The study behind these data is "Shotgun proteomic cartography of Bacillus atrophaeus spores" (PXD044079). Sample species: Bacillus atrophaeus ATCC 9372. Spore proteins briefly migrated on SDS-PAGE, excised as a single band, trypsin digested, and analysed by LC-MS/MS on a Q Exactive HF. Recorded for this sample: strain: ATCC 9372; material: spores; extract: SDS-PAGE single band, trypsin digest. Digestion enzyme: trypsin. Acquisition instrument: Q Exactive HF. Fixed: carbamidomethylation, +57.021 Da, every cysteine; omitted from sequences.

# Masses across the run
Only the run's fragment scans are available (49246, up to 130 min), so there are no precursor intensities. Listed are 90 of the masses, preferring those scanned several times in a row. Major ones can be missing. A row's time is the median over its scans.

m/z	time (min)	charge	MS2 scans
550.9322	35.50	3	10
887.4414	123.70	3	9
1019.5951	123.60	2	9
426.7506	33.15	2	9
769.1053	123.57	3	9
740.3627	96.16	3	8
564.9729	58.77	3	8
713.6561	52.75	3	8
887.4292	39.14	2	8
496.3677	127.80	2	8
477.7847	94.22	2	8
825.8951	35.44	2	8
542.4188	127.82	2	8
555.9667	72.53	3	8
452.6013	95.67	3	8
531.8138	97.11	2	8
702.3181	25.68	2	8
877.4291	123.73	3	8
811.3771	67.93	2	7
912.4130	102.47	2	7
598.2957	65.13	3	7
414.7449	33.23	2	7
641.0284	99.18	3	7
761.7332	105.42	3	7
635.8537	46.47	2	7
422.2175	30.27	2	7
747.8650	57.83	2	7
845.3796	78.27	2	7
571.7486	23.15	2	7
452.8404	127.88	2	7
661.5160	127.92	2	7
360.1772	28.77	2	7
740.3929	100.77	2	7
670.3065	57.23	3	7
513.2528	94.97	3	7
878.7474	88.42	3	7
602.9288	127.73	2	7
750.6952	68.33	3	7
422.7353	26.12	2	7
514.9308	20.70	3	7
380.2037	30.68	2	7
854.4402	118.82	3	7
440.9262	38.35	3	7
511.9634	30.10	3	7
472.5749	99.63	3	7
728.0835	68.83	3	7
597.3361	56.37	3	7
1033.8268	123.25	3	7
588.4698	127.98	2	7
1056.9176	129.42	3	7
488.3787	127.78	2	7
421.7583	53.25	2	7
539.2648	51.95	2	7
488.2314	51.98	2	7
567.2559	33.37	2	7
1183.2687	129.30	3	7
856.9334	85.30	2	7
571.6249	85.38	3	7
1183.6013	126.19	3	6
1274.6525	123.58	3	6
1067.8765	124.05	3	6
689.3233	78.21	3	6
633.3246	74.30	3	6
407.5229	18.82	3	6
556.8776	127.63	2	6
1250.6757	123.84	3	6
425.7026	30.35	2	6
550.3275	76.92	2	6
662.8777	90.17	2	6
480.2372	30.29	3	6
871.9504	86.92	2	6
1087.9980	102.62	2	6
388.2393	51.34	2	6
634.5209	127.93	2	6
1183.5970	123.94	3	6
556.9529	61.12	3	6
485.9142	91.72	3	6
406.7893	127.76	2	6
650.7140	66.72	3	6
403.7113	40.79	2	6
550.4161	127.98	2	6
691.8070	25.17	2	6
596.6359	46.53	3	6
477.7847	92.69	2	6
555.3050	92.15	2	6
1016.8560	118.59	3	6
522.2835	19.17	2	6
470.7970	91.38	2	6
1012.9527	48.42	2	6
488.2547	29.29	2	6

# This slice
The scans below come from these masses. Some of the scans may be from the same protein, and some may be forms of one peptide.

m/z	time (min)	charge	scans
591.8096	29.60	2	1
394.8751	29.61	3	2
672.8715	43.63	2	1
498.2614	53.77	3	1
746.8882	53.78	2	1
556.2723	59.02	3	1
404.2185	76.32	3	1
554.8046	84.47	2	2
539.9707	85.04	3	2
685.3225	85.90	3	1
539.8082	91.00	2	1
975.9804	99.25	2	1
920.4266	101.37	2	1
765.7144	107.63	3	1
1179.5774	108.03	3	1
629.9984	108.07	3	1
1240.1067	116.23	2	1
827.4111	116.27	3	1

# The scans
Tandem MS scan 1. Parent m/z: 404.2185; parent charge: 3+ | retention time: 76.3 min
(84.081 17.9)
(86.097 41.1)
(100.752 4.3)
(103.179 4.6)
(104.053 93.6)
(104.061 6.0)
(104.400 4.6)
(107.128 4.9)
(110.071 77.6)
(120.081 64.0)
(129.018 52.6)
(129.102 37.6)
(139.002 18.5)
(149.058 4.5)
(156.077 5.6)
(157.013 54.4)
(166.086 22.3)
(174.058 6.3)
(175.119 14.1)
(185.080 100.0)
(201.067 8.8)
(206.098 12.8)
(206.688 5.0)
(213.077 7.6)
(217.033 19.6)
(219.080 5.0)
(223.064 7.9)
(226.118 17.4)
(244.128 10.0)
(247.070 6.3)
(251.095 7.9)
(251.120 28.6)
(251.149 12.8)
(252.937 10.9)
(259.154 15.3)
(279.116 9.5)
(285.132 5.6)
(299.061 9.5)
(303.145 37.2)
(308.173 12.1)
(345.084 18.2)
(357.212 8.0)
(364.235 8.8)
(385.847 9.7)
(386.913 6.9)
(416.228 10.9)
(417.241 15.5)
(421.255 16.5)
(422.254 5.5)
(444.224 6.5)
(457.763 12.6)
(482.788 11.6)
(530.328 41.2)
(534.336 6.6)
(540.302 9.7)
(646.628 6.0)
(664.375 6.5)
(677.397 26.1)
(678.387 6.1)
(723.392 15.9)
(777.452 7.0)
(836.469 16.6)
ID: MDKLGHLLHF (high)
From: Riboflavin biosynthesis protein RibBA (ribBA, A0ABM5LY42)
Labelled peaks:
(84.081 17.9) = Imm-K-NH3
(86.097 41.1) = Imm-L/I
(100.752 4.3) = unassigned
(103.179 4.6) = unassigned
(104.053 93.6) = Imm-M
(104.061 6.0) = unassigned
(104.400 4.6) = unassigned
(107.128 4.9) = unassigned
(110.071 77.6) = Imm-H
(120.081 64.0) = Imm-F
(129.018 52.6) = unassigned
(129.102 37.6) = unassigned
(139.002 18.5) = unassigned
(149.058 4.5) = unassigned
(156.077 5.6) = unassigned
(157.013 54.4) = unassigned
(166.086 22.3) = y1
(174.058 6.3) = unassigned
(175.119 14.1) = unassigned
(185.080 100.0) = unassigned
(201.067 8.8) = unassigned
(206.098 12.8) = unassigned
(206.688 5.0) = unassigned
(213.077 7.6) = unassigned
(217.033 19.6) = unassigned
(219.080 5.0) = a2
(223.064 7.9) = unassigned
(226.118 17.4) = unassigned
(244.128 10.0) = unassigned
(247.070 6.3) = unassigned
(251.095 7.9) = unassigned
(251.120 28.6) = unassigned
(251.149 12.8) = unassigned
(252.937 10.9) = unassigned
(259.154 15.3) = unassigned
(279.116 9.5) = unassigned
(285.132 5.6) = y2-H2O
(299.061 9.5) = unassigned
(303.145 37.2) = y2
(308.173 12.1) = LGH internal
(345.084 18.2) = unassigned
(357.212 8.0) = DKL internal
(364.235 8.8) = HLL internal
(385.847 9.7) = unassigned
(386.913 6.9) = unassigned
(416.228 10.9) = y3
(417.241 15.5) = unassigned
(421.255 16.5) = LGHL internal
(422.254 5.5) = unassigned
(444.224 6.5) = unassigned
(457.763 12.6) = unassigned
(482.788 11.6) = y8^2+
(530.328 41.2) = unassigned
(534.336 6.6) = unassigned
(540.302 9.7) = y9^2+
(646.628 6.0) = unassigned
(664.375 6.5) = unassigned
(677.397 26.1) = unassigned
(678.387 6.1) = unassigned
(723.392 15.9) = y6
(777.452 7.0) = unassigned
(836.469 16.6) = y7

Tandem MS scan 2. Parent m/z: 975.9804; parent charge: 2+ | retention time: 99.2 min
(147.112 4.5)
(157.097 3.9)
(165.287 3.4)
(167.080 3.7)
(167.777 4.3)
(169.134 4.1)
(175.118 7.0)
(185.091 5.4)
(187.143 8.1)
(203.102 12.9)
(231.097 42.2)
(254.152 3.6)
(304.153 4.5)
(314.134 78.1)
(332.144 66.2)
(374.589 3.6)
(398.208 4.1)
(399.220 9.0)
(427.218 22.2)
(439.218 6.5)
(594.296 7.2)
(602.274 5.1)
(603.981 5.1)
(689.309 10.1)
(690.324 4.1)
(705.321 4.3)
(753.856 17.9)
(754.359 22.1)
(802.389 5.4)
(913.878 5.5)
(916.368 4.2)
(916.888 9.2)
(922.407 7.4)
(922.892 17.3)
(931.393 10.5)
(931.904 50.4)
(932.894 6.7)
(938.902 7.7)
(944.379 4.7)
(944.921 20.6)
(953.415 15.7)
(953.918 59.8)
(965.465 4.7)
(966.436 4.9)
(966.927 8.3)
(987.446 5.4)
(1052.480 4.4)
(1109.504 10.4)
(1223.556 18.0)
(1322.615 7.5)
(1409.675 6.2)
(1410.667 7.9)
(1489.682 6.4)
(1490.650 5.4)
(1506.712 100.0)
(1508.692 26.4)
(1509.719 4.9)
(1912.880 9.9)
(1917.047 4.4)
ID: no confident match

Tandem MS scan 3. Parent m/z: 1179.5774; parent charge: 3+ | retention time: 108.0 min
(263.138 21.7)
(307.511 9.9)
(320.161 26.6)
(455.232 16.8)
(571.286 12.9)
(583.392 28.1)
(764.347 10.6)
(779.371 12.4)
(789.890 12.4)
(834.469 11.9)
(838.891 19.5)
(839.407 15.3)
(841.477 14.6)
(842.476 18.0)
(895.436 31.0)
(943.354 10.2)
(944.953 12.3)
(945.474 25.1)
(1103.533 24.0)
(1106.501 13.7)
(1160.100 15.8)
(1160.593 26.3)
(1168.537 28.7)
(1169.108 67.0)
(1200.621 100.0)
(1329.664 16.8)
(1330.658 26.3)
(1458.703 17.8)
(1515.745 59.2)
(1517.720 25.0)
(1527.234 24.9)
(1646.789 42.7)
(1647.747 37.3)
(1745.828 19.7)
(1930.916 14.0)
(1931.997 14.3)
ID: VYGYTNEIDGKEHVALVMGEEPFDEEPVLVR picked at isotope +2 (fairly high)
From: Riboflavin biosynthesis protein RibBA (ribBA, A0ABM5LY42)
Labelled peaks:
(263.138 21.7) = b2
(307.511 9.9) = unassigned
(320.161 26.6) = b3
(455.232 16.8) = unassigned
(571.286 12.9) = unassigned
(583.392 28.1) = y5
(764.347 10.6) = unassigned
(779.371 12.4) = unassigned
(789.890 12.4) = unassigned
(834.469 11.9) = unassigned
(838.891 19.5) = b15^2+
(839.407 15.3) = unassigned
(841.477 14.6) = y7
(842.476 18.0) = y7 M+1
(895.436 31.0) = b16^2+
(943.354 10.2) = unassigned
(944.953 12.3) = unassigned
(945.474 25.1) = unassigned
(1103.533 24.0) = b20^2+
(1106.501 13.7) = unassigned
(1160.100 15.8) = unassigned
(1160.593 26.3) = unassigned
(1168.537 28.7) = unassigned
(1169.108 67.0) = unassigned
(1200.621 100.0) = y10
(1329.664 16.8) = y11
(1330.658 26.3) = y11 M+1
(1458.703 17.8) = y12
(1515.745 59.2) = y13
(1517.720 25.0) = y27-H2O^2+
(1527.234 24.9) = unassigned
(1646.789 42.7) = y14
(1647.747 37.3) = unassigned
(1745.828 19.7) = y15
(1930.916 14.0) = unassigned
(1931.997 14.3) = unassigned

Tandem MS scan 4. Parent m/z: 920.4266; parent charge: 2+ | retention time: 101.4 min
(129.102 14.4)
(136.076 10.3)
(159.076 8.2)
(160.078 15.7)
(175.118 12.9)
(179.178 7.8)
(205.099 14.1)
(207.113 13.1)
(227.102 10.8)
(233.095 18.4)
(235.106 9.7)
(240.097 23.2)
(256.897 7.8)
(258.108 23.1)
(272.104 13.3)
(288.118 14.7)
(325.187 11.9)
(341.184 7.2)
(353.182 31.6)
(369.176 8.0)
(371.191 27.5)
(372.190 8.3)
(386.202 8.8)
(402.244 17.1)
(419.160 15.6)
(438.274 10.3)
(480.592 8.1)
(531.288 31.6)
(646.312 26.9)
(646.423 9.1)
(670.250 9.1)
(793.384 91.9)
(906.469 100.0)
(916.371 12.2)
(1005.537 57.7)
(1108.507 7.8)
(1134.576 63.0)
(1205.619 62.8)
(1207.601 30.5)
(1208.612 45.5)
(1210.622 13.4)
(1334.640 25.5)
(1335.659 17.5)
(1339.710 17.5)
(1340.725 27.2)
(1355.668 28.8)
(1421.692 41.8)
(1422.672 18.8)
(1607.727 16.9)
ID: MTGESEAEVIFDEQVR (high)
From: tRNA-specific 2-thiouridylase MnmA (mnmA, A0ABM5LZ82)
Labelled peaks:
(129.102 14.4) = unassigned
(136.076 10.3) = unassigned
(159.076 8.2) = TG internal
(160.078 15.7) = unassigned
(175.118 12.9) = y1
(179.178 7.8) = unassigned
(205.099 14.1) = a2
(207.113 13.1) = unassigned
(227.102 10.8) = unassigned
(233.095 18.4) = b2
(235.106 9.7) = unassigned
(240.097 23.2) = EQ-H2O internal
(256.897 7.8) = unassigned
(258.108 23.1) = EQ internal
(272.104 13.3) = b3-H2O
(288.118 14.7) = TGE internal
(325.187 11.9) = unassigned
(341.184 7.2) = unassigned
(353.182 31.6) = unassigned
(369.176 8.0) = unassigned
(371.191 27.5) = unassigned
(372.190 8.3) = unassigned
(386.202 8.8) = unassigned
(402.244 17.1) = y3
(419.160 15.6) = b4
(438.274 10.3) = unassigned
(480.592 8.1) = unassigned
(531.288 31.6) = y4
(646.312 26.9) = y5
(646.423 9.1) = unassigned
(670.250 9.1) = unassigned
(793.384 91.9) = y6
(906.469 100.0) = y7
(916.371 12.2) = b9-H2O
(1005.537 57.7) = y8
(1108.507 7.8) = unassigned
(1134.576 63.0) = y9
(1205.619 62.8) = y10
(1207.601 30.5) = unassigned
(1208.612 45.5) = unassigned
(1210.622 13.4) = unassigned
(1334.640 25.5) = y11
(1335.659 17.5) = unassigned
(1339.710 17.5) = unassigned
(1340.725 27.2) = unassigned
(1355.668 28.8) = unassigned
(1421.692 41.8) = y12
(1422.672 18.8) = unassigned
(1607.727 16.9) = y14

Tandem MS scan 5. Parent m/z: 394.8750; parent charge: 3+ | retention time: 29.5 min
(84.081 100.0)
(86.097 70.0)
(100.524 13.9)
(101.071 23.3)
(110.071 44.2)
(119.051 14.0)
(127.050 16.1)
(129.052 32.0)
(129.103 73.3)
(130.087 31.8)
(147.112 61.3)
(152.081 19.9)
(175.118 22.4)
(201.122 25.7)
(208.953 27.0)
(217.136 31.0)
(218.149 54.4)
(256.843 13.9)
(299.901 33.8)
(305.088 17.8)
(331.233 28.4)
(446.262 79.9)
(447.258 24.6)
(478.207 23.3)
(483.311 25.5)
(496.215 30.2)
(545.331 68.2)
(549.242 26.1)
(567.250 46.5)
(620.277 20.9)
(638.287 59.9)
ID: AGHTEAAVDLAK (high)
From: Riboflavin biosynthesis protein RibBA (ribBA, A0ABM5LY42)
Labelled peaks:
(84.081 100.0) = Imm-K-NH3
(86.097 70.0) = Imm-L/I
(100.524 13.9) = unassigned
(101.071 23.3) = a2
(110.071 44.2) = Imm-H
(119.051 14.0) = unassigned
(127.050 16.1) = unassigned
(129.052 32.0) = unassigned
(129.103 73.3) = y1-H2O
(130.087 31.8) = y1-NH3
(147.112 61.3) = y1
(152.081 19.9) = unassigned
(175.118 22.4) = unassigned
(201.122 25.7) = y2-NH3
(208.953 27.0) = unassigned
(217.136 31.0) = unassigned
(218.149 54.4) = y2
(256.843 13.9) = unassigned
(299.901 33.8) = unassigned
(305.088 17.8) = unassigned
(331.233 28.4) = y3
(446.262 79.9) = y4
(447.258 24.6) = unassigned
(478.207 23.3) = b5-H2O
(483.311 25.5) = unassigned
(496.215 30.2) = b5
(545.331 68.2) = y5
(549.242 26.1) = b6-H2O
(567.250 46.5) = b6
(620.277 20.9) = b7-H2O
(638.287 59.9) = b7

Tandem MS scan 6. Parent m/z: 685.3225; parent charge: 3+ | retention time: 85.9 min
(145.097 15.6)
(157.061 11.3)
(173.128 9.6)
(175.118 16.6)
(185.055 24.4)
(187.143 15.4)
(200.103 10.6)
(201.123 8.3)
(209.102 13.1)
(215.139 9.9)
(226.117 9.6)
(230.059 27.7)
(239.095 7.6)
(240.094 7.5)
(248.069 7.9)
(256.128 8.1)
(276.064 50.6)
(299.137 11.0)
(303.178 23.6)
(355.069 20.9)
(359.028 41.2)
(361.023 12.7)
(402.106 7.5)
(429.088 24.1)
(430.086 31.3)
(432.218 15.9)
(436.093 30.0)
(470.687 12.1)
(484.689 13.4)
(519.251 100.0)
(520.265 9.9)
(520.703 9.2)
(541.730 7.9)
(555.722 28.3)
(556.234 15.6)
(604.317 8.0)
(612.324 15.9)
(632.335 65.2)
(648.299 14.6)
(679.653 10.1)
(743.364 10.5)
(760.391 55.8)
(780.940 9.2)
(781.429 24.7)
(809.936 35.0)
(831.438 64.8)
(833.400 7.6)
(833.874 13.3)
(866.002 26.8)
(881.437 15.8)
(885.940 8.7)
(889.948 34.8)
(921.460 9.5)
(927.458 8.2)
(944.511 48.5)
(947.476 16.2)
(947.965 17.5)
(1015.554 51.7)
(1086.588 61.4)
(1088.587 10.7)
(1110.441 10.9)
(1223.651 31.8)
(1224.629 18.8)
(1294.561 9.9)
ID: CDCGPQLHAALAQISEAGR (high)
From: Riboflavin biosynthesis protein RibBA (ribBA, A0ABM5LY42)
Labelled peaks:
(145.097 15.6) = unassigned
(157.061 11.3) = unassigned
(173.128 9.6) = IS-CO internal
(175.118 16.6) = y1
(185.055 24.4) = unassigned
(187.143 15.4) = unassigned
(200.103 10.6) = AQ internal
(201.123 8.3) = IS internal
(209.102 13.1) = HA internal
(215.139 9.9) = unassigned
(226.117 9.6) = PQ internal
(230.059 27.7) = unassigned
(239.095 7.6) = unassigned
(240.094 7.5) = unassigned
(248.069 7.9) = a2
(256.128 8.1) = unassigned
(276.064 50.6) = b2
(299.137 11.0) = unassigned
(303.178 23.6) = y3
(355.069 20.9) = unassigned
(359.028 41.2) = unassigned
(361.023 12.7) = unassigned
(402.106 7.5) = unassigned
(429.088 24.1) = unassigned
(430.086 31.3) = unassigned
(432.218 15.9) = y4
(436.093 30.0) = b3
(470.687 12.1) = unassigned
(484.689 13.4) = b8^2+
(519.251 100.0) = y5
(520.265 9.9) = unassigned
(520.703 9.2) = unassigned
(541.730 7.9) = unassigned
(555.722 28.3) = b10^2+
(556.234 15.6) = unassigned
(604.317 8.0) = unassigned
(612.324 15.9) = y12^2+
(632.335 65.2) = y6
(648.299 14.6) = unassigned
(679.653 10.1) = prec-NH3^3+
(743.364 10.5) = y7-NH3
(760.391 55.8) = y7
(780.940 9.2) = unassigned
(781.429 24.7) = y15^2+
(809.936 35.0) = y16^2+
(831.438 64.8) = y8
(833.400 7.6) = unassigned
(833.874 13.3) = unassigned
(866.002 26.8) = unassigned
(881.437 15.8) = y17-NH3^2+
(885.940 8.7) = unassigned
(889.948 34.8) = y17^2+
(921.460 9.5) = unassigned
(927.458 8.2) = unassigned
(944.511 48.5) = y9
(947.476 16.2) = y18^2+
(947.965 17.5) = unassigned
(1015.554 51.7) = y10
(1086.588 61.4) = y11
(1088.587 10.7) = unassigned
(1110.441 10.9) = b10
(1223.651 31.8) = y12
(1224.629 18.8) = unassigned
(1294.561 9.9) = b12

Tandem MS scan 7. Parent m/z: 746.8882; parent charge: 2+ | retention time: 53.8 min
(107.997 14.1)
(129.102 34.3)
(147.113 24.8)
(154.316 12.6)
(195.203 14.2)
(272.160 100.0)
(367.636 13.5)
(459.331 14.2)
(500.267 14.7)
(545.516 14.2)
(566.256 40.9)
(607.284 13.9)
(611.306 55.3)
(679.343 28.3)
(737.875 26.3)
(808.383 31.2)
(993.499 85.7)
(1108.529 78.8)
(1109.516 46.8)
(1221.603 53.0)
ID: TGILDGKEISCTAK (high)
From: tRNA-specific 2-thiouridylase MnmA (mnmA, A0ABM5LZ82)
Labelled peaks:
(107.997 14.1) = unassigned
(129.102 34.3) = y1-H2O
(147.113 24.8) = y1
(154.316 12.6) = unassigned
(195.203 14.2) = unassigned
(272.160 100.0) = b3
(367.636 13.5) = unassigned
(459.331 14.2) = unassigned
(500.267 14.7) = b5
(545.516 14.2) = unassigned
(566.256 40.9) = y5
(607.284 13.9) = unassigned
(611.306 55.3) = y11^2+
(679.343 28.3) = y6
(737.875 26.3) = prec-H2O^2+
(808.383 31.2) = y7
(993.499 85.7) = y9
(1108.529 78.8) = y10
(1109.516 46.8) = unassigned
(1221.603 53.0) = y11

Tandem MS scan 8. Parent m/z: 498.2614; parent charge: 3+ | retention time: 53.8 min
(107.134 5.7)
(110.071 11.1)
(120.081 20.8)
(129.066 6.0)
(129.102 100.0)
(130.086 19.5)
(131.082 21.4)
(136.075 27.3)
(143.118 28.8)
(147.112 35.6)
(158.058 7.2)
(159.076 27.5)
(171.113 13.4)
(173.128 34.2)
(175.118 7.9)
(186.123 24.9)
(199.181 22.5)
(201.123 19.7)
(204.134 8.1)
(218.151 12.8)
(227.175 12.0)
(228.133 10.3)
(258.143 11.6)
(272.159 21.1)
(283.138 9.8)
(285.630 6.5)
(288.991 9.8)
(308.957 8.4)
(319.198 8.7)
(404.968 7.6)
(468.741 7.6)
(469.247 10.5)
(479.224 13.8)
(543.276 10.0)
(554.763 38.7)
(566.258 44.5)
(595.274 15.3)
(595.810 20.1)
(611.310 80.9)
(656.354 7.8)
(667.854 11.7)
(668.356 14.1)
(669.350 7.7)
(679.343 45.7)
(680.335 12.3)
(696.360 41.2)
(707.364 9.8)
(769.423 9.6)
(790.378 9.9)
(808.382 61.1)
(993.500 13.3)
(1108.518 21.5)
The same neutral mass as scan 7, in a different charge state and at about the same time. Shared peaks include that scan's b3, y1, y5, y6, y7, y9, y10 and y11^2+.
ID: TGILDGKEISCTAK (high)
From: tRNA-specific 2-thiouridylase MnmA (mnmA, A0ABM5LZ82)
Labelled peaks:
(107.134 5.7) = unassigned
(110.071 11.1) = unassigned
(120.081 20.8) = unassigned
(129.066 6.0) = unassigned
(129.102 100.0) = y1-H2O
(130.086 19.5) = y1-NH3
(131.082 21.4) = a2
(136.075 27.3) = unassigned
(143.118 28.8) = GI-CO internal
(147.112 35.6) = y1
(158.058 7.2) = unassigned
(159.076 27.5) = b2
(171.113 13.4) = GI internal
(173.128 34.2) = unassigned
(175.118 7.9) = unassigned
(186.123 24.9) = GK internal
(199.181 22.5) = IL-CO internal
(201.123 19.7) = y2-NH3
(204.134 8.1) = unassigned
(218.151 12.8) = y2
(227.175 12.0) = IL internal
(228.133 10.3) = unassigned
(258.143 11.6) = KE internal
(272.159 21.1) = b3
(283.138 9.8) = unassigned
(285.630 6.5) = unassigned
(288.991 9.8) = unassigned
(308.957 8.4) = unassigned
(319.198 8.7) = y3
(404.968 7.6) = unassigned
(468.741 7.6) = y8^2+
(469.247 10.5) = unassigned
(479.224 13.8) = y4
(543.276 10.0) = unassigned
(554.763 38.7) = y10^2+
(566.258 44.5) = y5
(595.274 15.3) = unassigned
(595.810 20.1) = unassigned
(611.310 80.9) = y11^2+
(656.354 7.8) = unassigned
(667.854 11.7) = y12^2+
(668.356 14.1) = b7-NH3
(669.350 7.7) = unassigned
(679.343 45.7) = y6
(680.335 12.3) = unassigned
(696.360 41.2) = y13^2+
(707.364 9.8) = unassigned
(769.423 9.6) = unassigned
(790.378 9.9) = y7-H2O
(808.382 61.1) = y7
(993.500 13.3) = y9
(1108.518 21.5) = y10

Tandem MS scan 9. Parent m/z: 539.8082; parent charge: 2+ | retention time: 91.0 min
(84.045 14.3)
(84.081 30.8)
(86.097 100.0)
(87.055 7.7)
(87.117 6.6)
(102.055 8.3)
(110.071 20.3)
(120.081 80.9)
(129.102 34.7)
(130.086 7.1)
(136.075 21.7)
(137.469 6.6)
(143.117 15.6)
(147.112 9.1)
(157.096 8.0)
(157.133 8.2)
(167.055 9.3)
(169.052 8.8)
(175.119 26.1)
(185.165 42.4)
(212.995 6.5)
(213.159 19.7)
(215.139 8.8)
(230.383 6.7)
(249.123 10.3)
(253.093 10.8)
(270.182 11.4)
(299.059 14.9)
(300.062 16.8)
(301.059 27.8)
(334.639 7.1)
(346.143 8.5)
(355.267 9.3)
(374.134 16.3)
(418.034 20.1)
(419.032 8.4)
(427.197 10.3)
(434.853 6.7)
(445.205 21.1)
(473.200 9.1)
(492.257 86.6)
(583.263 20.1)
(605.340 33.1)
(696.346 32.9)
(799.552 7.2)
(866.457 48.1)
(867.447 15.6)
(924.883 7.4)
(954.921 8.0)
ID: VLGIIYMNR (high)
From: HTH-type transcriptional regulator (BATR1942_14855, A0ABM5M160)
Labelled peaks:
(84.045 14.3) = unassigned
(84.081 30.8) = unassigned
(86.097 100.0) = Imm-L/I
(87.055 7.7) = Imm-N
(87.117 6.6) = unassigned
(102.055 8.3) = unassigned
(110.071 20.3) = unassigned
(120.081 80.9) = unassigned
(129.102 34.7) = unassigned
(130.086 7.1) = unassigned
(136.075 21.7) = Imm-Y
(137.469 6.6) = unassigned
(143.117 15.6) = unassigned
(147.112 9.1) = unassigned
(157.096 8.0) = unassigned
(157.133 8.2) = unassigned
(167.055 9.3) = unassigned
(169.052 8.8) = unassigned
(175.119 26.1) = y1
(185.165 42.4) = a2
(212.995 6.5) = unassigned
(213.159 19.7) = b2
(215.139 8.8) = unassigned
(230.383 6.7) = unassigned
(249.123 10.3) = unassigned
(253.093 10.8) = unassigned
(270.182 11.4) = b3
(299.059 14.9) = unassigned
(300.062 16.8) = unassigned
(301.059 27.8) = unassigned
(334.639 7.1) = unassigned
(346.143 8.5) = unassigned
(355.267 9.3) = unassigned
(374.134 16.3) = unassigned
(418.034 20.1) = unassigned
(419.032 8.4) = unassigned
(427.197 10.3) = unassigned
(434.853 6.7) = unassigned
(445.205 21.1) = unassigned
(473.200 9.1) = unassigned
(492.257 86.6) = unassigned
(583.263 20.1) = y4
(605.340 33.1) = unassigned
(696.346 32.9) = y5
(799.552 7.2) = unassigned
(866.457 48.1) = y7
(867.447 15.6) = unassigned
(924.883 7.4) = unassigned
(954.921 8.0) = unassigned

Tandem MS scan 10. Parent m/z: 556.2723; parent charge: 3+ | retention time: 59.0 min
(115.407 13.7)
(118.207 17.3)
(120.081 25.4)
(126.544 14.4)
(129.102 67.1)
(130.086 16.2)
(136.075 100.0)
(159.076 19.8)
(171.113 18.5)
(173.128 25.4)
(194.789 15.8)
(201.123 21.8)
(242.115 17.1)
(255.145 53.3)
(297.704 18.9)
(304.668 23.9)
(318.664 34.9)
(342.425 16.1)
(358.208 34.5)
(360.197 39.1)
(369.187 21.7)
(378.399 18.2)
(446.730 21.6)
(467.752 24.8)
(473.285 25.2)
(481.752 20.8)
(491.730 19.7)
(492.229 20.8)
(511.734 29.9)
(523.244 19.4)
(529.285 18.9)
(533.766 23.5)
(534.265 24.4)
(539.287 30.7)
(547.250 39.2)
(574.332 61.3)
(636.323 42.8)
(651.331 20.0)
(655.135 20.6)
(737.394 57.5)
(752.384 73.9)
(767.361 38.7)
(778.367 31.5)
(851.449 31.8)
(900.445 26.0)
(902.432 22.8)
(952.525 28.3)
ID: GRHDGLMYYTIGQR (fairly high)
From: tRNA-specific 2-thiouridylase MnmA (mnmA, A0ABM5LZ82)
Labelled peaks:
(115.407 13.7) = unassigned
(118.207 17.3) = unassigned
(120.081 25.4) = unassigned
(126.544 14.4) = unassigned
(129.102 67.1) = unassigned
(130.086 16.2) = unassigned
(136.075 100.0) = Imm-Y
(159.076 19.8) = unassigned
(171.113 18.5) = unassigned
(173.128 25.4) = unassigned
(194.789 15.8) = unassigned
(201.123 21.8) = unassigned
(242.115 17.1) = unassigned
(255.145 53.3) = unassigned
(297.704 18.9) = unassigned
(304.668 23.9) = unassigned
(318.664 34.9) = b6^2+
(342.425 16.1) = unassigned
(358.208 34.5) = unassigned
(360.197 39.1) = y3
(369.187 21.7) = unassigned
(378.399 18.2) = unassigned
(446.730 21.6) = unassigned
(467.752 24.8) = unassigned
(473.285 25.2) = y4
(481.752 20.8) = unassigned
(491.730 19.7) = unassigned
(492.229 20.8) = unassigned
(511.734 29.9) = unassigned
(523.244 19.4) = b5
(529.285 18.9) = unassigned
(533.766 23.5) = unassigned
(534.265 24.4) = unassigned
(539.287 30.7) = unassigned
(547.250 39.2) = b9^2+
(574.332 61.3) = y5
(636.323 42.8) = b6
(651.331 20.0) = unassigned
(655.135 20.6) = unassigned
(737.394 57.5) = y6
(752.384 73.9) = unassigned
(767.361 38.7) = b7
(778.367 31.5) = unassigned
(851.449 31.8) = unassigned
(900.445 26.0) = y7
(902.432 22.8) = unassigned
(952.525 28.3) = unassigned

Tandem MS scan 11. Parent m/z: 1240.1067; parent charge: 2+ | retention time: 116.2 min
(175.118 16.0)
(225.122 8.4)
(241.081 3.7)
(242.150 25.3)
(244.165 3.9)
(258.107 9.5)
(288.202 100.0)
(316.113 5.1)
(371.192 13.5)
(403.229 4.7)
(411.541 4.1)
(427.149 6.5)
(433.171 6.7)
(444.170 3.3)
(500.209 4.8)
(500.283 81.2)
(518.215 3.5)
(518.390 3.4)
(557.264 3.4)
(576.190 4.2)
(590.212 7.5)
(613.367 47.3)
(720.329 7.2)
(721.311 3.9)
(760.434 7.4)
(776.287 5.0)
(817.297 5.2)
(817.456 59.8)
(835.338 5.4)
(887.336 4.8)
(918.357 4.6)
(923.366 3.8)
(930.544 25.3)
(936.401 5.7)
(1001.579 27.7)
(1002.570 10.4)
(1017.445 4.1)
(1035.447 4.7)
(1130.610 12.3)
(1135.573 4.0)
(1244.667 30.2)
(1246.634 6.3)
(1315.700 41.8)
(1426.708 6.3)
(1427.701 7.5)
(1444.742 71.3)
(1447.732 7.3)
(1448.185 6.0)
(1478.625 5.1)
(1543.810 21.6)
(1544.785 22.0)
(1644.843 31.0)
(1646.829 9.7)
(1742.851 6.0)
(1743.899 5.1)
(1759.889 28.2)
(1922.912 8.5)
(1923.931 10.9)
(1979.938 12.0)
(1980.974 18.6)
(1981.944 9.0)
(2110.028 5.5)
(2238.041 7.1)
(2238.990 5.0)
ID: LQEEGYDTVEANEALGFLPDLR (high)
From: Riboflavin biosynthesis protein RibBA (ribBA, A0ABM5LY42)
Labelled peaks:
(175.118 16.0) = y1
(225.122 8.4) = b2-NH3
(241.081 3.7) = unassigned
(242.150 25.3) = b2
(244.165 3.9) = unassigned
(258.107 9.5) = QE internal
(288.202 100.0) = y2
(316.113 5.1) = EEG internal
(371.192 13.5) = b3
(403.229 4.7) = y3
(411.541 4.1) = unassigned
(427.149 6.5) = unassigned
(433.171 6.7) = unassigned
(444.170 3.3) = QEEG internal
(500.209 4.8) = unassigned
(500.283 81.2) = y4
(518.215 3.5) = unassigned
(518.390 3.4) = unassigned
(557.264 3.4) = b5
(576.190 4.2) = unassigned
(590.212 7.5) = unassigned
(613.367 47.3) = y5
(720.329 7.2) = b6
(721.311 3.9) = unassigned
(760.434 7.4) = y6
(776.287 5.0) = unassigned
(817.297 5.2) = unassigned
(817.456 59.8) = y7
(835.338 5.4) = b7
(887.336 4.8) = unassigned
(918.357 4.6) = unassigned
(923.366 3.8) = unassigned
(930.544 25.3) = y8
(936.401 5.7) = b8
(1001.579 27.7) = y9
(1002.570 10.4) = unassigned
(1017.445 4.1) = b9-H2O
(1035.447 4.7) = b9
(1130.610 12.3) = y10
(1135.573 4.0) = unassigned
(1244.667 30.2) = y11
(1246.634 6.3) = unassigned
(1315.700 41.8) = y12
(1426.708 6.3) = y13-H2O
(1427.701 7.5) = y13-NH3
(1444.742 71.3) = y13
(1447.732 7.3) = unassigned
(1448.185 6.0) = unassigned
(1478.625 5.1) = b13
(1543.810 21.6) = y14
(1544.785 22.0) = unassigned
(1644.843 31.0) = y15
(1646.829 9.7) = unassigned
(1742.851 6.0) = y16-NH3
(1743.899 5.1) = unassigned
(1759.889 28.2) = y16
(1922.912 8.5) = unassigned
(1923.931 10.9) = unassigned
(1979.938 12.0) = b18
(1980.974 18.6) = unassigned
(1981.944 9.0) = unassigned
(2110.028 5.5) = unassigned
(2238.041 7.1) = y20
(2238.990 5.0) = unassigned

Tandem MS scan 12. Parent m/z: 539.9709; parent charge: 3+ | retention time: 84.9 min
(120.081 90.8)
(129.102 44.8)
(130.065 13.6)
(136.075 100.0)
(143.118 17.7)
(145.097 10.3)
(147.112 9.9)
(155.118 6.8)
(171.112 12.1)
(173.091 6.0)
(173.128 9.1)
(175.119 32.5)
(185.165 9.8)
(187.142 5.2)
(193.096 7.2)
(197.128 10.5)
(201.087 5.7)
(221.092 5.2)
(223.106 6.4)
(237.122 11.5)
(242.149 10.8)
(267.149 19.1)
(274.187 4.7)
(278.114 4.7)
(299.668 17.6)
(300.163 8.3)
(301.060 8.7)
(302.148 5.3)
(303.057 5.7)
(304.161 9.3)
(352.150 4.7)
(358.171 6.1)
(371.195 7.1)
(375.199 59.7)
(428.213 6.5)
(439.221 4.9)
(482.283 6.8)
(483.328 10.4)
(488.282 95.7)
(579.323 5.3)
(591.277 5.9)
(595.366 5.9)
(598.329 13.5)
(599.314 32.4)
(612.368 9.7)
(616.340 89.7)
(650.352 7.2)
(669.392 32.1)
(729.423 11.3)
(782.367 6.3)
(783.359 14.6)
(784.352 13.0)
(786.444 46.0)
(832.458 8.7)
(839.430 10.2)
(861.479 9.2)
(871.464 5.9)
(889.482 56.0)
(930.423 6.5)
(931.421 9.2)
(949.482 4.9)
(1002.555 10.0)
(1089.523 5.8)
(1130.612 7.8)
ID: KIAGLEGYGLQIAER (high)
From: Riboflavin biosynthesis protein RibBA (ribBA, A0ABM5LY42)
Labelled peaks:
(120.081 90.8) = unassigned
(129.102 44.8) = unassigned
(130.065 13.6) = unassigned
(136.075 100.0) = Imm-Y
(143.118 17.7) = GL-CO internal
(145.097 10.3) = unassigned
(147.112 9.9) = unassigned
(155.118 6.8) = unassigned
(171.112 12.1) = GL internal
(173.091 6.0) = AE-CO internal
(173.128 9.1) = unassigned
(175.119 32.5) = y1
(185.165 9.8) = unassigned
(187.142 5.2) = unassigned
(193.096 7.2) = GY-CO internal
(197.128 10.5) = unassigned
(201.087 5.7) = AE internal
(221.092 5.2) = GY internal
(223.106 6.4) = unassigned
(237.122 11.5) = unassigned
(242.149 10.8) = LQ internal
(267.149 19.1) = unassigned
(274.187 4.7) = unassigned
(278.114 4.7) = GYG internal
(299.668 17.6) = y5-H2O^2+
(300.163 8.3) = y5-NH3^2+
(301.060 8.7) = unassigned
(302.148 5.3) = unassigned
(303.057 5.7) = unassigned
(304.161 9.3) = y2
(352.150 4.7) = unassigned
(358.171 6.1) = y3-NH3
(371.195 7.1) = unassigned
(375.199 59.7) = y3
(428.213 6.5) = unassigned
(439.221 4.9) = unassigned
(482.283 6.8) = unassigned
(483.328 10.4) = b5
(488.282 95.7) = y4
(579.323 5.3) = unassigned
(591.277 5.9) = unassigned
(595.366 5.9) = unassigned
(598.329 13.5) = y5-H2O
(599.314 32.4) = y5-NH3
(612.368 9.7) = b6
(616.340 89.7) = y5
(650.352 7.2) = unassigned
(669.392 32.1) = b7
(729.423 11.3) = y6
(782.367 6.3) = unassigned
(783.359 14.6) = unassigned
(784.352 13.0) = unassigned
(786.444 46.0) = y7
(832.458 8.7) = b8
(839.430 10.2) = unassigned
(861.479 9.2) = a9
(871.464 5.9) = b9-H2O
(889.482 56.0) = b9
(930.423 6.5) = unassigned
(931.421 9.2) = unassigned
(949.482 4.9) = unassigned
(1002.555 10.0) = b10
(1089.523 5.8) = unassigned
(1130.612 7.8) = b11

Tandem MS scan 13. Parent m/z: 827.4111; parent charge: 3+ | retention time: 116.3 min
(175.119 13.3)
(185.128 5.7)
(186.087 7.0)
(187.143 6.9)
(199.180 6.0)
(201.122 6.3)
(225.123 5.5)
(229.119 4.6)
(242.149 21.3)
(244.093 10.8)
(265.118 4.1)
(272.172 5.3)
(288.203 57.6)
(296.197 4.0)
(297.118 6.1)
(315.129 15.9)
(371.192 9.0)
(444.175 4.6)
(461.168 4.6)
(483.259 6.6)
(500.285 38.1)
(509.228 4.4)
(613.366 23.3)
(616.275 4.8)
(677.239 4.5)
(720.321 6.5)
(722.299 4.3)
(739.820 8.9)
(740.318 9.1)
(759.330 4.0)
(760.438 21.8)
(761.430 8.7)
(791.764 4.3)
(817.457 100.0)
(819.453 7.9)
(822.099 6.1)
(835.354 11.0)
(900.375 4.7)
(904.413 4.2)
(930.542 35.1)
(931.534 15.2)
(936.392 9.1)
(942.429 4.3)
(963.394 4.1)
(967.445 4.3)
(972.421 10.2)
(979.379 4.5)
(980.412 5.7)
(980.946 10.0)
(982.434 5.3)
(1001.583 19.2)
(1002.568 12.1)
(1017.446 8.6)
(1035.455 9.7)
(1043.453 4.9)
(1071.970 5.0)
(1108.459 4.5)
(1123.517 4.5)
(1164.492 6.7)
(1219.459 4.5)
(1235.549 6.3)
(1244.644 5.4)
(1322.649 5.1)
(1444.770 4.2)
ID: LQEEGYDTVEANEALGFLPDLR picked at isotope +1 (fairly high)
From: Riboflavin biosynthesis protein RibBA (ribBA, A0ABM5LY42)
Labelled peaks:
(175.119 13.3) = y1
(185.128 5.7) = AL internal
(186.087 7.0) = AN internal
(187.143 6.9) = unassigned
(199.180 6.0) = unassigned
(201.122 6.3) = TV internal
(225.123 5.5) = b2-NH3
(229.119 4.6) = VE internal
(242.149 21.3) = b2
(244.093 10.8) = NE internal
(265.118 4.1) = unassigned
(272.172 5.3) = unassigned
(288.203 57.6) = y2
(296.197 4.0) = unassigned
(297.118 6.1) = EAN-H2O internal
(315.129 15.9) = EAN internal
(371.192 9.0) = b3
(444.175 4.6) = QEEG internal
(461.168 4.6) = unassigned
(483.259 6.6) = y4-NH3
(500.285 38.1) = y4
(509.228 4.4) = unassigned
(613.366 23.3) = y5
(616.275 4.8) = unassigned
(677.239 4.5) = unassigned
(720.321 6.5) = b6
(722.299 4.3) = unassigned
(739.820 8.9) = unassigned
(740.318 9.1) = unassigned
(759.330 4.0) = unassigned
(760.438 21.8) = y6
(761.430 8.7) = unassigned
(791.764 4.3) = unassigned
(817.457 100.0) = y7
(819.453 7.9) = unassigned
(822.099 6.1) = unassigned
(835.354 11.0) = b7
(900.375 4.7) = unassigned
(904.413 4.2) = unassigned
(930.542 35.1) = y8
(931.534 15.2) = unassigned
(936.392 9.1) = b8
(942.429 4.3) = unassigned
(963.394 4.1) = unassigned
(967.445 4.3) = unassigned
(972.421 10.2) = unassigned
(979.379 4.5) = unassigned
(980.412 5.7) = unassigned
(980.946 10.0) = unassigned
(982.434 5.3) = unassigned
(1001.583 19.2) = y9
(1002.568 12.1) = unassigned
(1017.446 8.6) = b9-H2O
(1035.455 9.7) = b9
(1043.453 4.9) = unassigned
(1071.970 5.0) = unassigned
(1108.459 4.5) = unassigned
(1123.517 4.5) = unassigned
(1164.492 6.7) = b10
(1219.459 4.5) = unassigned
(1235.549 6.3) = b11
(1244.644 5.4) = y11
(1322.649 5.1) = unassigned
(1444.770 4.2) = y13

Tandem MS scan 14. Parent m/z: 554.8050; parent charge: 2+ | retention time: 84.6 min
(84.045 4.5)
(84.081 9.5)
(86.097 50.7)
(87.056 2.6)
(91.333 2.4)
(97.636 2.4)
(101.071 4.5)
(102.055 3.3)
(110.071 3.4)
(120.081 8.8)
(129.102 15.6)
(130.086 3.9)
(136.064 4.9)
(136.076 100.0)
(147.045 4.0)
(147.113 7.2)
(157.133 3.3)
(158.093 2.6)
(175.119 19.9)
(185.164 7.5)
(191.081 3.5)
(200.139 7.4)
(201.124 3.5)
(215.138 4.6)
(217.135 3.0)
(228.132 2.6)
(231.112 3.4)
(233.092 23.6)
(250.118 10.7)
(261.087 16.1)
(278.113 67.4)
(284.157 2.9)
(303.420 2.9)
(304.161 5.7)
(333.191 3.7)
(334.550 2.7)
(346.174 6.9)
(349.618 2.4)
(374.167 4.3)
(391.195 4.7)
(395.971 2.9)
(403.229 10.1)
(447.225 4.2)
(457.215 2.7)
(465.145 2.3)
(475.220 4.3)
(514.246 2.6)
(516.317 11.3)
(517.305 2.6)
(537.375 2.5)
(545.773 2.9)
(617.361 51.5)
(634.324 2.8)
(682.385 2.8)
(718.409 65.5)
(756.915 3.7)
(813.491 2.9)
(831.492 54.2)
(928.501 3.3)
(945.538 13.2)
ID: YNLTTLVER (high)
From: Riboflavin biosynthesis protein RibBA (ribBA, A0ABM5LY42)
Labelled peaks:
(84.045 4.5) = Imm-E-H2O
(84.081 9.5) = unassigned
(86.097 50.7) = Imm-L/I
(87.056 2.6) = Imm-N
(91.333 2.4) = unassigned
(97.636 2.4) = unassigned
(101.071 4.5) = unassigned
(102.055 3.3) = Imm-E
(110.071 3.4) = unassigned
(120.081 8.8) = unassigned
(129.102 15.6) = unassigned
(130.086 3.9) = unassigned
(136.064 4.9) = unassigned
(136.076 100.0) = Imm-Y
(147.045 4.0) = unassigned
(147.113 7.2) = unassigned
(157.133 3.3) = unassigned
(158.093 2.6) = y1-NH3
(175.119 19.9) = y1
(185.164 7.5) = unassigned
(191.081 3.5) = unassigned
(200.139 7.4) = NL-CO internal
(201.124 3.5) = unassigned
(215.138 4.6) = LT internal
(217.135 3.0) = unassigned
(228.132 2.6) = NL internal
(231.112 3.4) = unassigned
(233.092 23.6) = unassigned
(250.118 10.7) = a2
(261.087 16.1) = b2-NH3
(278.113 67.4) = b2
(284.157 2.9) = unassigned
(303.420 2.9) = unassigned
(304.161 5.7) = y2
(333.191 3.7) = unassigned
(334.550 2.7) = unassigned
(346.174 6.9) = unassigned
(349.618 2.4) = unassigned
(374.167 4.3) = b3-NH3
(391.195 4.7) = b3
(395.971 2.9) = unassigned
(403.229 10.1) = y3
(447.225 4.2) = unassigned
(457.215 2.7) = unassigned
(465.145 2.3) = unassigned
(475.220 4.3) = b4-NH3
(514.246 2.6) = unassigned
(516.317 11.3) = y4
(517.305 2.6) = unassigned
(537.375 2.5) = unassigned
(545.773 2.9) = unassigned
(617.361 51.5) = y5
(634.324 2.8) = unassigned
(682.385 2.8) = unassigned
(718.409 65.5) = y6
(756.915 3.7) = unassigned
(813.491 2.9) = unassigned
(831.492 54.2) = y7
(928.501 3.3) = y8-NH3
(945.538 13.2) = y8

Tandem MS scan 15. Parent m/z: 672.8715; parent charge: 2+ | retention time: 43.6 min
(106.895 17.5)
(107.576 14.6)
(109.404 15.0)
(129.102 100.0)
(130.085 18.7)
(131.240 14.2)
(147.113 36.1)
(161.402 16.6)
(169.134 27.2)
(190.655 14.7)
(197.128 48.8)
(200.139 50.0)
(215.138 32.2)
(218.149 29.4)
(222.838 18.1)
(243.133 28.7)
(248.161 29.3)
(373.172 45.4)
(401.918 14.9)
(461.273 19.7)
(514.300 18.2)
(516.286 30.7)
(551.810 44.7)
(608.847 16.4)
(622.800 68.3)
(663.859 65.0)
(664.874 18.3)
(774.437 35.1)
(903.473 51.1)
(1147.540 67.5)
ID: EIAKEAELATAAK (high)
From: tRNA-specific 2-thiouridylase MnmA (mnmA, A0ABM5LZ82)
Labelled peaks:
(106.895 17.5) = unassigned
(107.576 14.6) = unassigned
(109.404 15.0) = unassigned
(129.102 100.0) = y1-H2O
(130.085 18.7) = y1-NH3
(131.240 14.2) = unassigned
(147.113 36.1) = y1
(161.402 16.6) = unassigned
(169.134 27.2) = unassigned
(190.655 14.7) = unassigned
(197.128 48.8) = unassigned
(200.139 50.0) = y2-H2O
(215.138 32.2) = a2
(218.149 29.4) = y2
(222.838 18.1) = unassigned
(243.133 28.7) = b2
(248.161 29.3) = unassigned
(373.172 45.4) = unassigned
(401.918 14.9) = unassigned
(461.273 19.7) = y5
(514.300 18.2) = unassigned
(516.286 30.7) = y10^2+
(551.810 44.7) = y11^2+
(608.847 16.4) = unassigned
(622.800 68.3) = unassigned
(663.859 65.0) = prec-H2O^2+
(664.874 18.3) = unassigned
(774.437 35.1) = y8
(903.473 51.1) = y9
(1147.540 67.5) = unassigned

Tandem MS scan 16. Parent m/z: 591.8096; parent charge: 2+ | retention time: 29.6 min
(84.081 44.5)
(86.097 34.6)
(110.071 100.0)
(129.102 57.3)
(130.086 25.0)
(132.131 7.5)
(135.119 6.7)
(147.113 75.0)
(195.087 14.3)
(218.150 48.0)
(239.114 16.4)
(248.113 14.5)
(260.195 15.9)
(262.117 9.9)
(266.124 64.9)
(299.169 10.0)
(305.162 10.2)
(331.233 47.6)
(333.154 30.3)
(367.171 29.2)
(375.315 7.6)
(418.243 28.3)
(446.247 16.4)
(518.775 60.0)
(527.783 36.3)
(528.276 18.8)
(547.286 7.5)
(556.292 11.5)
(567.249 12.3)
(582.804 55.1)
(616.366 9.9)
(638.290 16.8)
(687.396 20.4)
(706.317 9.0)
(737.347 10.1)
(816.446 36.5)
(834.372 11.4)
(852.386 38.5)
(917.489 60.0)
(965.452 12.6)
The same neutral mass as scan 5, at another charge and at about the same time. The peaks in common include scan 5's b6, b7, y1, y2 and y3.
ID: AGHTEAAVDLAK (high)
From: Riboflavin biosynthesis protein RibBA (ribBA, A0ABM5LY42)
Labelled peaks:
(84.081 44.5) = Imm-K-NH3
(86.097 34.6) = Imm-L/I
(110.071 100.0) = Imm-H
(129.102 57.3) = y1-H2O
(130.086 25.0) = y1-NH3
(132.131 7.5) = unassigned
(135.119 6.7) = unassigned
(147.113 75.0) = y1
(195.087 14.3) = GH internal
(218.150 48.0) = y2
(239.114 16.4) = HT internal
(248.113 14.5) = b3-H2O
(260.195 15.9) = unassigned
(262.117 9.9) = unassigned
(266.124 64.9) = b3
(299.169 10.0) = unassigned
(305.162 10.2) = unassigned
(331.233 47.6) = y3
(333.154 30.3) = unassigned
(367.171 29.2) = b4
(375.315 7.6) = unassigned
(418.243 28.3) = unassigned
(446.247 16.4) = unassigned
(518.775 60.0) = y10-H2O^2+
(527.783 36.3) = y10^2+
(528.276 18.8) = unassigned
(547.286 7.5) = y11-H2O^2+
(556.292 11.5) = y11^2+
(567.249 12.3) = b6
(582.804 55.1) = prec-H2O^2+
(616.366 9.9) = y6
(638.290 16.8) = b7
(687.396 20.4) = y7
(706.317 9.0) = unassigned
(737.347 10.1) = b8
(816.446 36.5) = y8
(834.372 11.4) = b9-H2O
(852.386 38.5) = b9
(917.489 60.0) = y9
(965.452 12.6) = b10

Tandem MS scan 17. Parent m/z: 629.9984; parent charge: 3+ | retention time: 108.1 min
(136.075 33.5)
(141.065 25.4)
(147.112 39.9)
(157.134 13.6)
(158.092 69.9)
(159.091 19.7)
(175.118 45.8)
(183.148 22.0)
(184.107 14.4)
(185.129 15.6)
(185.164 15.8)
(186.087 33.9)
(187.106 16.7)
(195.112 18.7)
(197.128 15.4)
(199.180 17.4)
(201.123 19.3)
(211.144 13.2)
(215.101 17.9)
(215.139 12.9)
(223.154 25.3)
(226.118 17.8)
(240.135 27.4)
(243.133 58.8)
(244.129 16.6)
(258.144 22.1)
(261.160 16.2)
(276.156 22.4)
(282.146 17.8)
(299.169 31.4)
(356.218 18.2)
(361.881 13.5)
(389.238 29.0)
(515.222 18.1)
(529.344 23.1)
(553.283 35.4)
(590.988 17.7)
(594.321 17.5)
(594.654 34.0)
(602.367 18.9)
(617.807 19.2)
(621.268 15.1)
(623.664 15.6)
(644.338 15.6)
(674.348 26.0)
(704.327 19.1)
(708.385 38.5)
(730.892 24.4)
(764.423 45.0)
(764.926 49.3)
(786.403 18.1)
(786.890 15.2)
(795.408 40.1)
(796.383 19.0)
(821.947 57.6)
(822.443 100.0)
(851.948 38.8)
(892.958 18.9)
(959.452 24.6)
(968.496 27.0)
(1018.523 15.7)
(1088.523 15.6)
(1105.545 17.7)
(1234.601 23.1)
ID: NALEIIEHAEEHLIEK (high)
From: HTH-type transcriptional regulator (BATR1942_14855, A0ABM5M160)
Labelled peaks:
(136.075 33.5) = unassigned
(141.065 25.4) = unassigned
(147.112 39.9) = y1
(157.134 13.6) = unassigned
(158.092 69.9) = a2
(159.091 19.7) = unassigned
(175.118 45.8) = unassigned
(183.148 22.0) = unassigned
(184.107 14.4) = unassigned
(185.129 15.6) = unassigned
(185.164 15.8) = unassigned
(186.087 33.9) = b2
(187.106 16.7) = unassigned
(195.112 18.7) = unassigned
(197.128 15.4) = unassigned
(199.180 17.4) = unassigned
(201.123 19.3) = unassigned
(211.144 13.2) = unassigned
(215.101 17.9) = unassigned
(215.139 12.9) = unassigned
(223.154 25.3) = unassigned
(226.118 17.8) = unassigned
(240.135 27.4) = unassigned
(243.133 58.8) = unassigned
(244.129 16.6) = unassigned
(258.144 22.1) = y2-H2O
(261.160 16.2) = unassigned
(276.156 22.4) = y2
(282.146 17.8) = b3-NH3
(299.169 31.4) = b3
(356.218 18.2) = LEI internal
(361.881 13.5) = unassigned
(389.238 29.0) = y3
(515.222 18.1) = unassigned
(529.344 23.1) = unassigned
(553.283 35.4) = y9^2+
(590.988 17.7) = unassigned
(594.321 17.5) = unassigned
(594.654 34.0) = unassigned
(602.367 18.9) = unassigned
(617.807 19.2) = y10^2+
(621.268 15.1) = unassigned
(623.664 15.6) = unassigned
(644.338 15.6) = unassigned
(674.348 26.0) = y11^2+
(704.327 19.1) = unassigned
(708.385 38.5) = unassigned
(730.892 24.4) = y12^2+
(764.423 45.0) = unassigned
(764.926 49.3) = unassigned
(786.403 18.1) = y13-H2O^2+
(786.890 15.2) = y13-NH3^2+
(795.408 40.1) = y13^2+
(796.383 19.0) = unassigned
(821.947 57.6) = unassigned
(822.443 100.0) = unassigned
(851.948 38.8) = y14^2+
(892.958 18.9) = unassigned
(959.452 24.6) = unassigned
(968.496 27.0) = y8
(1018.523 15.7) = unassigned
(1088.523 15.6) = y9-NH3
(1105.545 17.7) = y9
(1234.601 23.1) = y10

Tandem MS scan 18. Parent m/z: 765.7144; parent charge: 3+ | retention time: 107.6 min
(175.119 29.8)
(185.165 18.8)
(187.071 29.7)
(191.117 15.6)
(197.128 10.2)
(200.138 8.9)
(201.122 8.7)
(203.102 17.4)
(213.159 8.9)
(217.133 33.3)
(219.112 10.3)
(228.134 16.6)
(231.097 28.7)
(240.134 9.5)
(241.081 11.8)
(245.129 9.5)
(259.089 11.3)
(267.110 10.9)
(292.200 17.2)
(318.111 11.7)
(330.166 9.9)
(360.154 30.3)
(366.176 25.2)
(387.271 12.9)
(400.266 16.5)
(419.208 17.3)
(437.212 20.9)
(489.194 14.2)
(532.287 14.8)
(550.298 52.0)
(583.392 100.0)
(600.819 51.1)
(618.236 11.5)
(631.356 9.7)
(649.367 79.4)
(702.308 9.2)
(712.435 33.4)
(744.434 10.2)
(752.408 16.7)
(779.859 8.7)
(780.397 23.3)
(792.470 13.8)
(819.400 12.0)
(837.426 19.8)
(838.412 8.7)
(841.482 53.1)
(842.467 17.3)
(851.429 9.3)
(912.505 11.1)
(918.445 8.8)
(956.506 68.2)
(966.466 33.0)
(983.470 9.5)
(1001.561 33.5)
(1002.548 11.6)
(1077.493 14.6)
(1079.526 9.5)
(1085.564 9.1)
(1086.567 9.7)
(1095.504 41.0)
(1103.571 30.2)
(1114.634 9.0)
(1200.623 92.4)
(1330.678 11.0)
ID: EHVALVMGEEPFDEEPVLVR (high)
From: Riboflavin biosynthesis protein RibBA (ribBA, A0ABM5LY42)
Labelled peaks:
(175.119 29.8) = y1
(185.165 18.8) = LV-CO internal
(187.071 29.7) = GE internal
(191.117 15.6) = unassigned
(197.128 10.2) = PV internal
(200.138 8.9) = unassigned
(201.122 8.7) = unassigned
(203.102 17.4) = unassigned
(213.159 8.9) = LV internal
(217.133 33.3) = PF-CO internal
(219.112 10.3) = b4^2+
(228.134 16.6) = unassigned
(231.097 28.7) = unassigned
(240.134 9.5) = unassigned
(241.081 11.8) = unassigned
(245.129 9.5) = PF internal
(259.089 11.3) = unassigned
(267.110 10.9) = b2
(292.200 17.2) = y5^2+
(318.111 11.7) = MGE internal
(330.166 9.9) = unassigned
(360.154 30.3) = PFD internal
(366.176 25.2) = b3
(387.271 12.9) = y3
(400.266 16.5) = unassigned
(419.208 17.3) = b4-H2O
(437.212 20.9) = b4
(489.194 14.2) = unassigned
(532.287 14.8) = b5-H2O
(550.298 52.0) = b5
(583.392 100.0) = y5
(600.819 51.1) = y10^2+
(618.236 11.5) = PFDEE internal
(631.356 9.7) = b6-H2O
(649.367 79.4) = b6
(702.308 9.2) = unassigned
(712.435 33.4) = y6
(744.434 10.2) = unassigned
(752.408 16.7) = a7
(779.859 8.7) = unassigned
(780.397 23.3) = b7
(792.470 13.8) = unassigned
(819.400 12.0) = unassigned
(837.426 19.8) = b8
(838.412 8.7) = unassigned
(841.482 53.1) = y7
(842.467 17.3) = unassigned
(851.429 9.3) = unassigned
(912.505 11.1) = unassigned
(918.445 8.8) = unassigned
(956.506 68.2) = y8
(966.466 33.0) = b9
(983.470 9.5) = unassigned
(1001.561 33.5) = unassigned
(1002.548 11.6) = unassigned
(1077.493 14.6) = b10-H2O
(1079.526 9.5) = unassigned
(1085.564 9.1) = y9-H2O
(1086.567 9.7) = y9-H2O M+1
(1095.504 41.0) = b10
(1103.571 30.2) = y9
(1114.634 9.0) = unassigned
(1200.623 92.4) = y10
(1330.678 11.0) = unassigned

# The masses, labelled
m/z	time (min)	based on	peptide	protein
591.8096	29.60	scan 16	AGHTEAAVDLAK	ribBA
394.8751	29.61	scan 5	AGHTEAAVDLAK	ribBA
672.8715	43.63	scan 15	EIAKEAELATAAK	mnmA
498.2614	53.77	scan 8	TGILDGKEISCTAK	mnmA
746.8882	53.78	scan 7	TGILDGKEISCTAK	mnmA
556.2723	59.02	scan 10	GRHDGLMYYTIGQR	mnmA
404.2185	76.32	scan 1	MDKLGHLLHF	ribBA
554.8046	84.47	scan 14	YNLTTLVER	ribBA
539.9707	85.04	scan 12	KIAGLEGYGLQIAER	ribBA
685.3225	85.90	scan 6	CDCGPQLHAALAQISEAGR	ribBA
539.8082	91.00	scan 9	VLGIIYMNR	HTH-type transcriptional regulator (A0ABM5M160)
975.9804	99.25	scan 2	unknown	-
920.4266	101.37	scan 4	MTGESEAEVIFDEQVR	mnmA
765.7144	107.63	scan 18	EHVALVMGEEPFDEEPVLVR	ribBA
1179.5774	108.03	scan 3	VYGYTNEIDGKEHVALVMGEEPFDEEPVLVR picked at isotope +2	ribBA
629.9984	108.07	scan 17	NALEIIEHAEEHLIEK	HTH-type transcriptional regulator (A0ABM5M160)
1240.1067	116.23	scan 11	LQEEGYDTVEANEALGFLPDLR	ribBA
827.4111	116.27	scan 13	LQEEGYDTVEANEALGFLPDLR picked at isotope +1	ribBA

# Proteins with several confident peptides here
- Scans 1, 3, 5, 6, 11, 12, 13, 14, 16 and 18: 8 peptides of Riboflavin biosynthesis protein RibBA (ribBA, A0ABM5LY42). These scans cover residues 139-150, 198-206, 221-251, 267-285, 309-330, 356-370 and 389-398 of its 398 residues.
- Scans 4, 7, 8, 10 and 15: 4 peptides of tRNA-specific 2-thiouridylase MnmA (mnmA, A0ABM5LZ82). These scans cover residues 181-193, 231-244, 294-307 and 321-336 of its 371 residues.
- Scans 9 and 17: 2 peptides of HTH-type transcriptional regulator (BATR1942_14855, A0ABM5M160). These scans cover residues 4-19 and 36-44 of its 186 residues.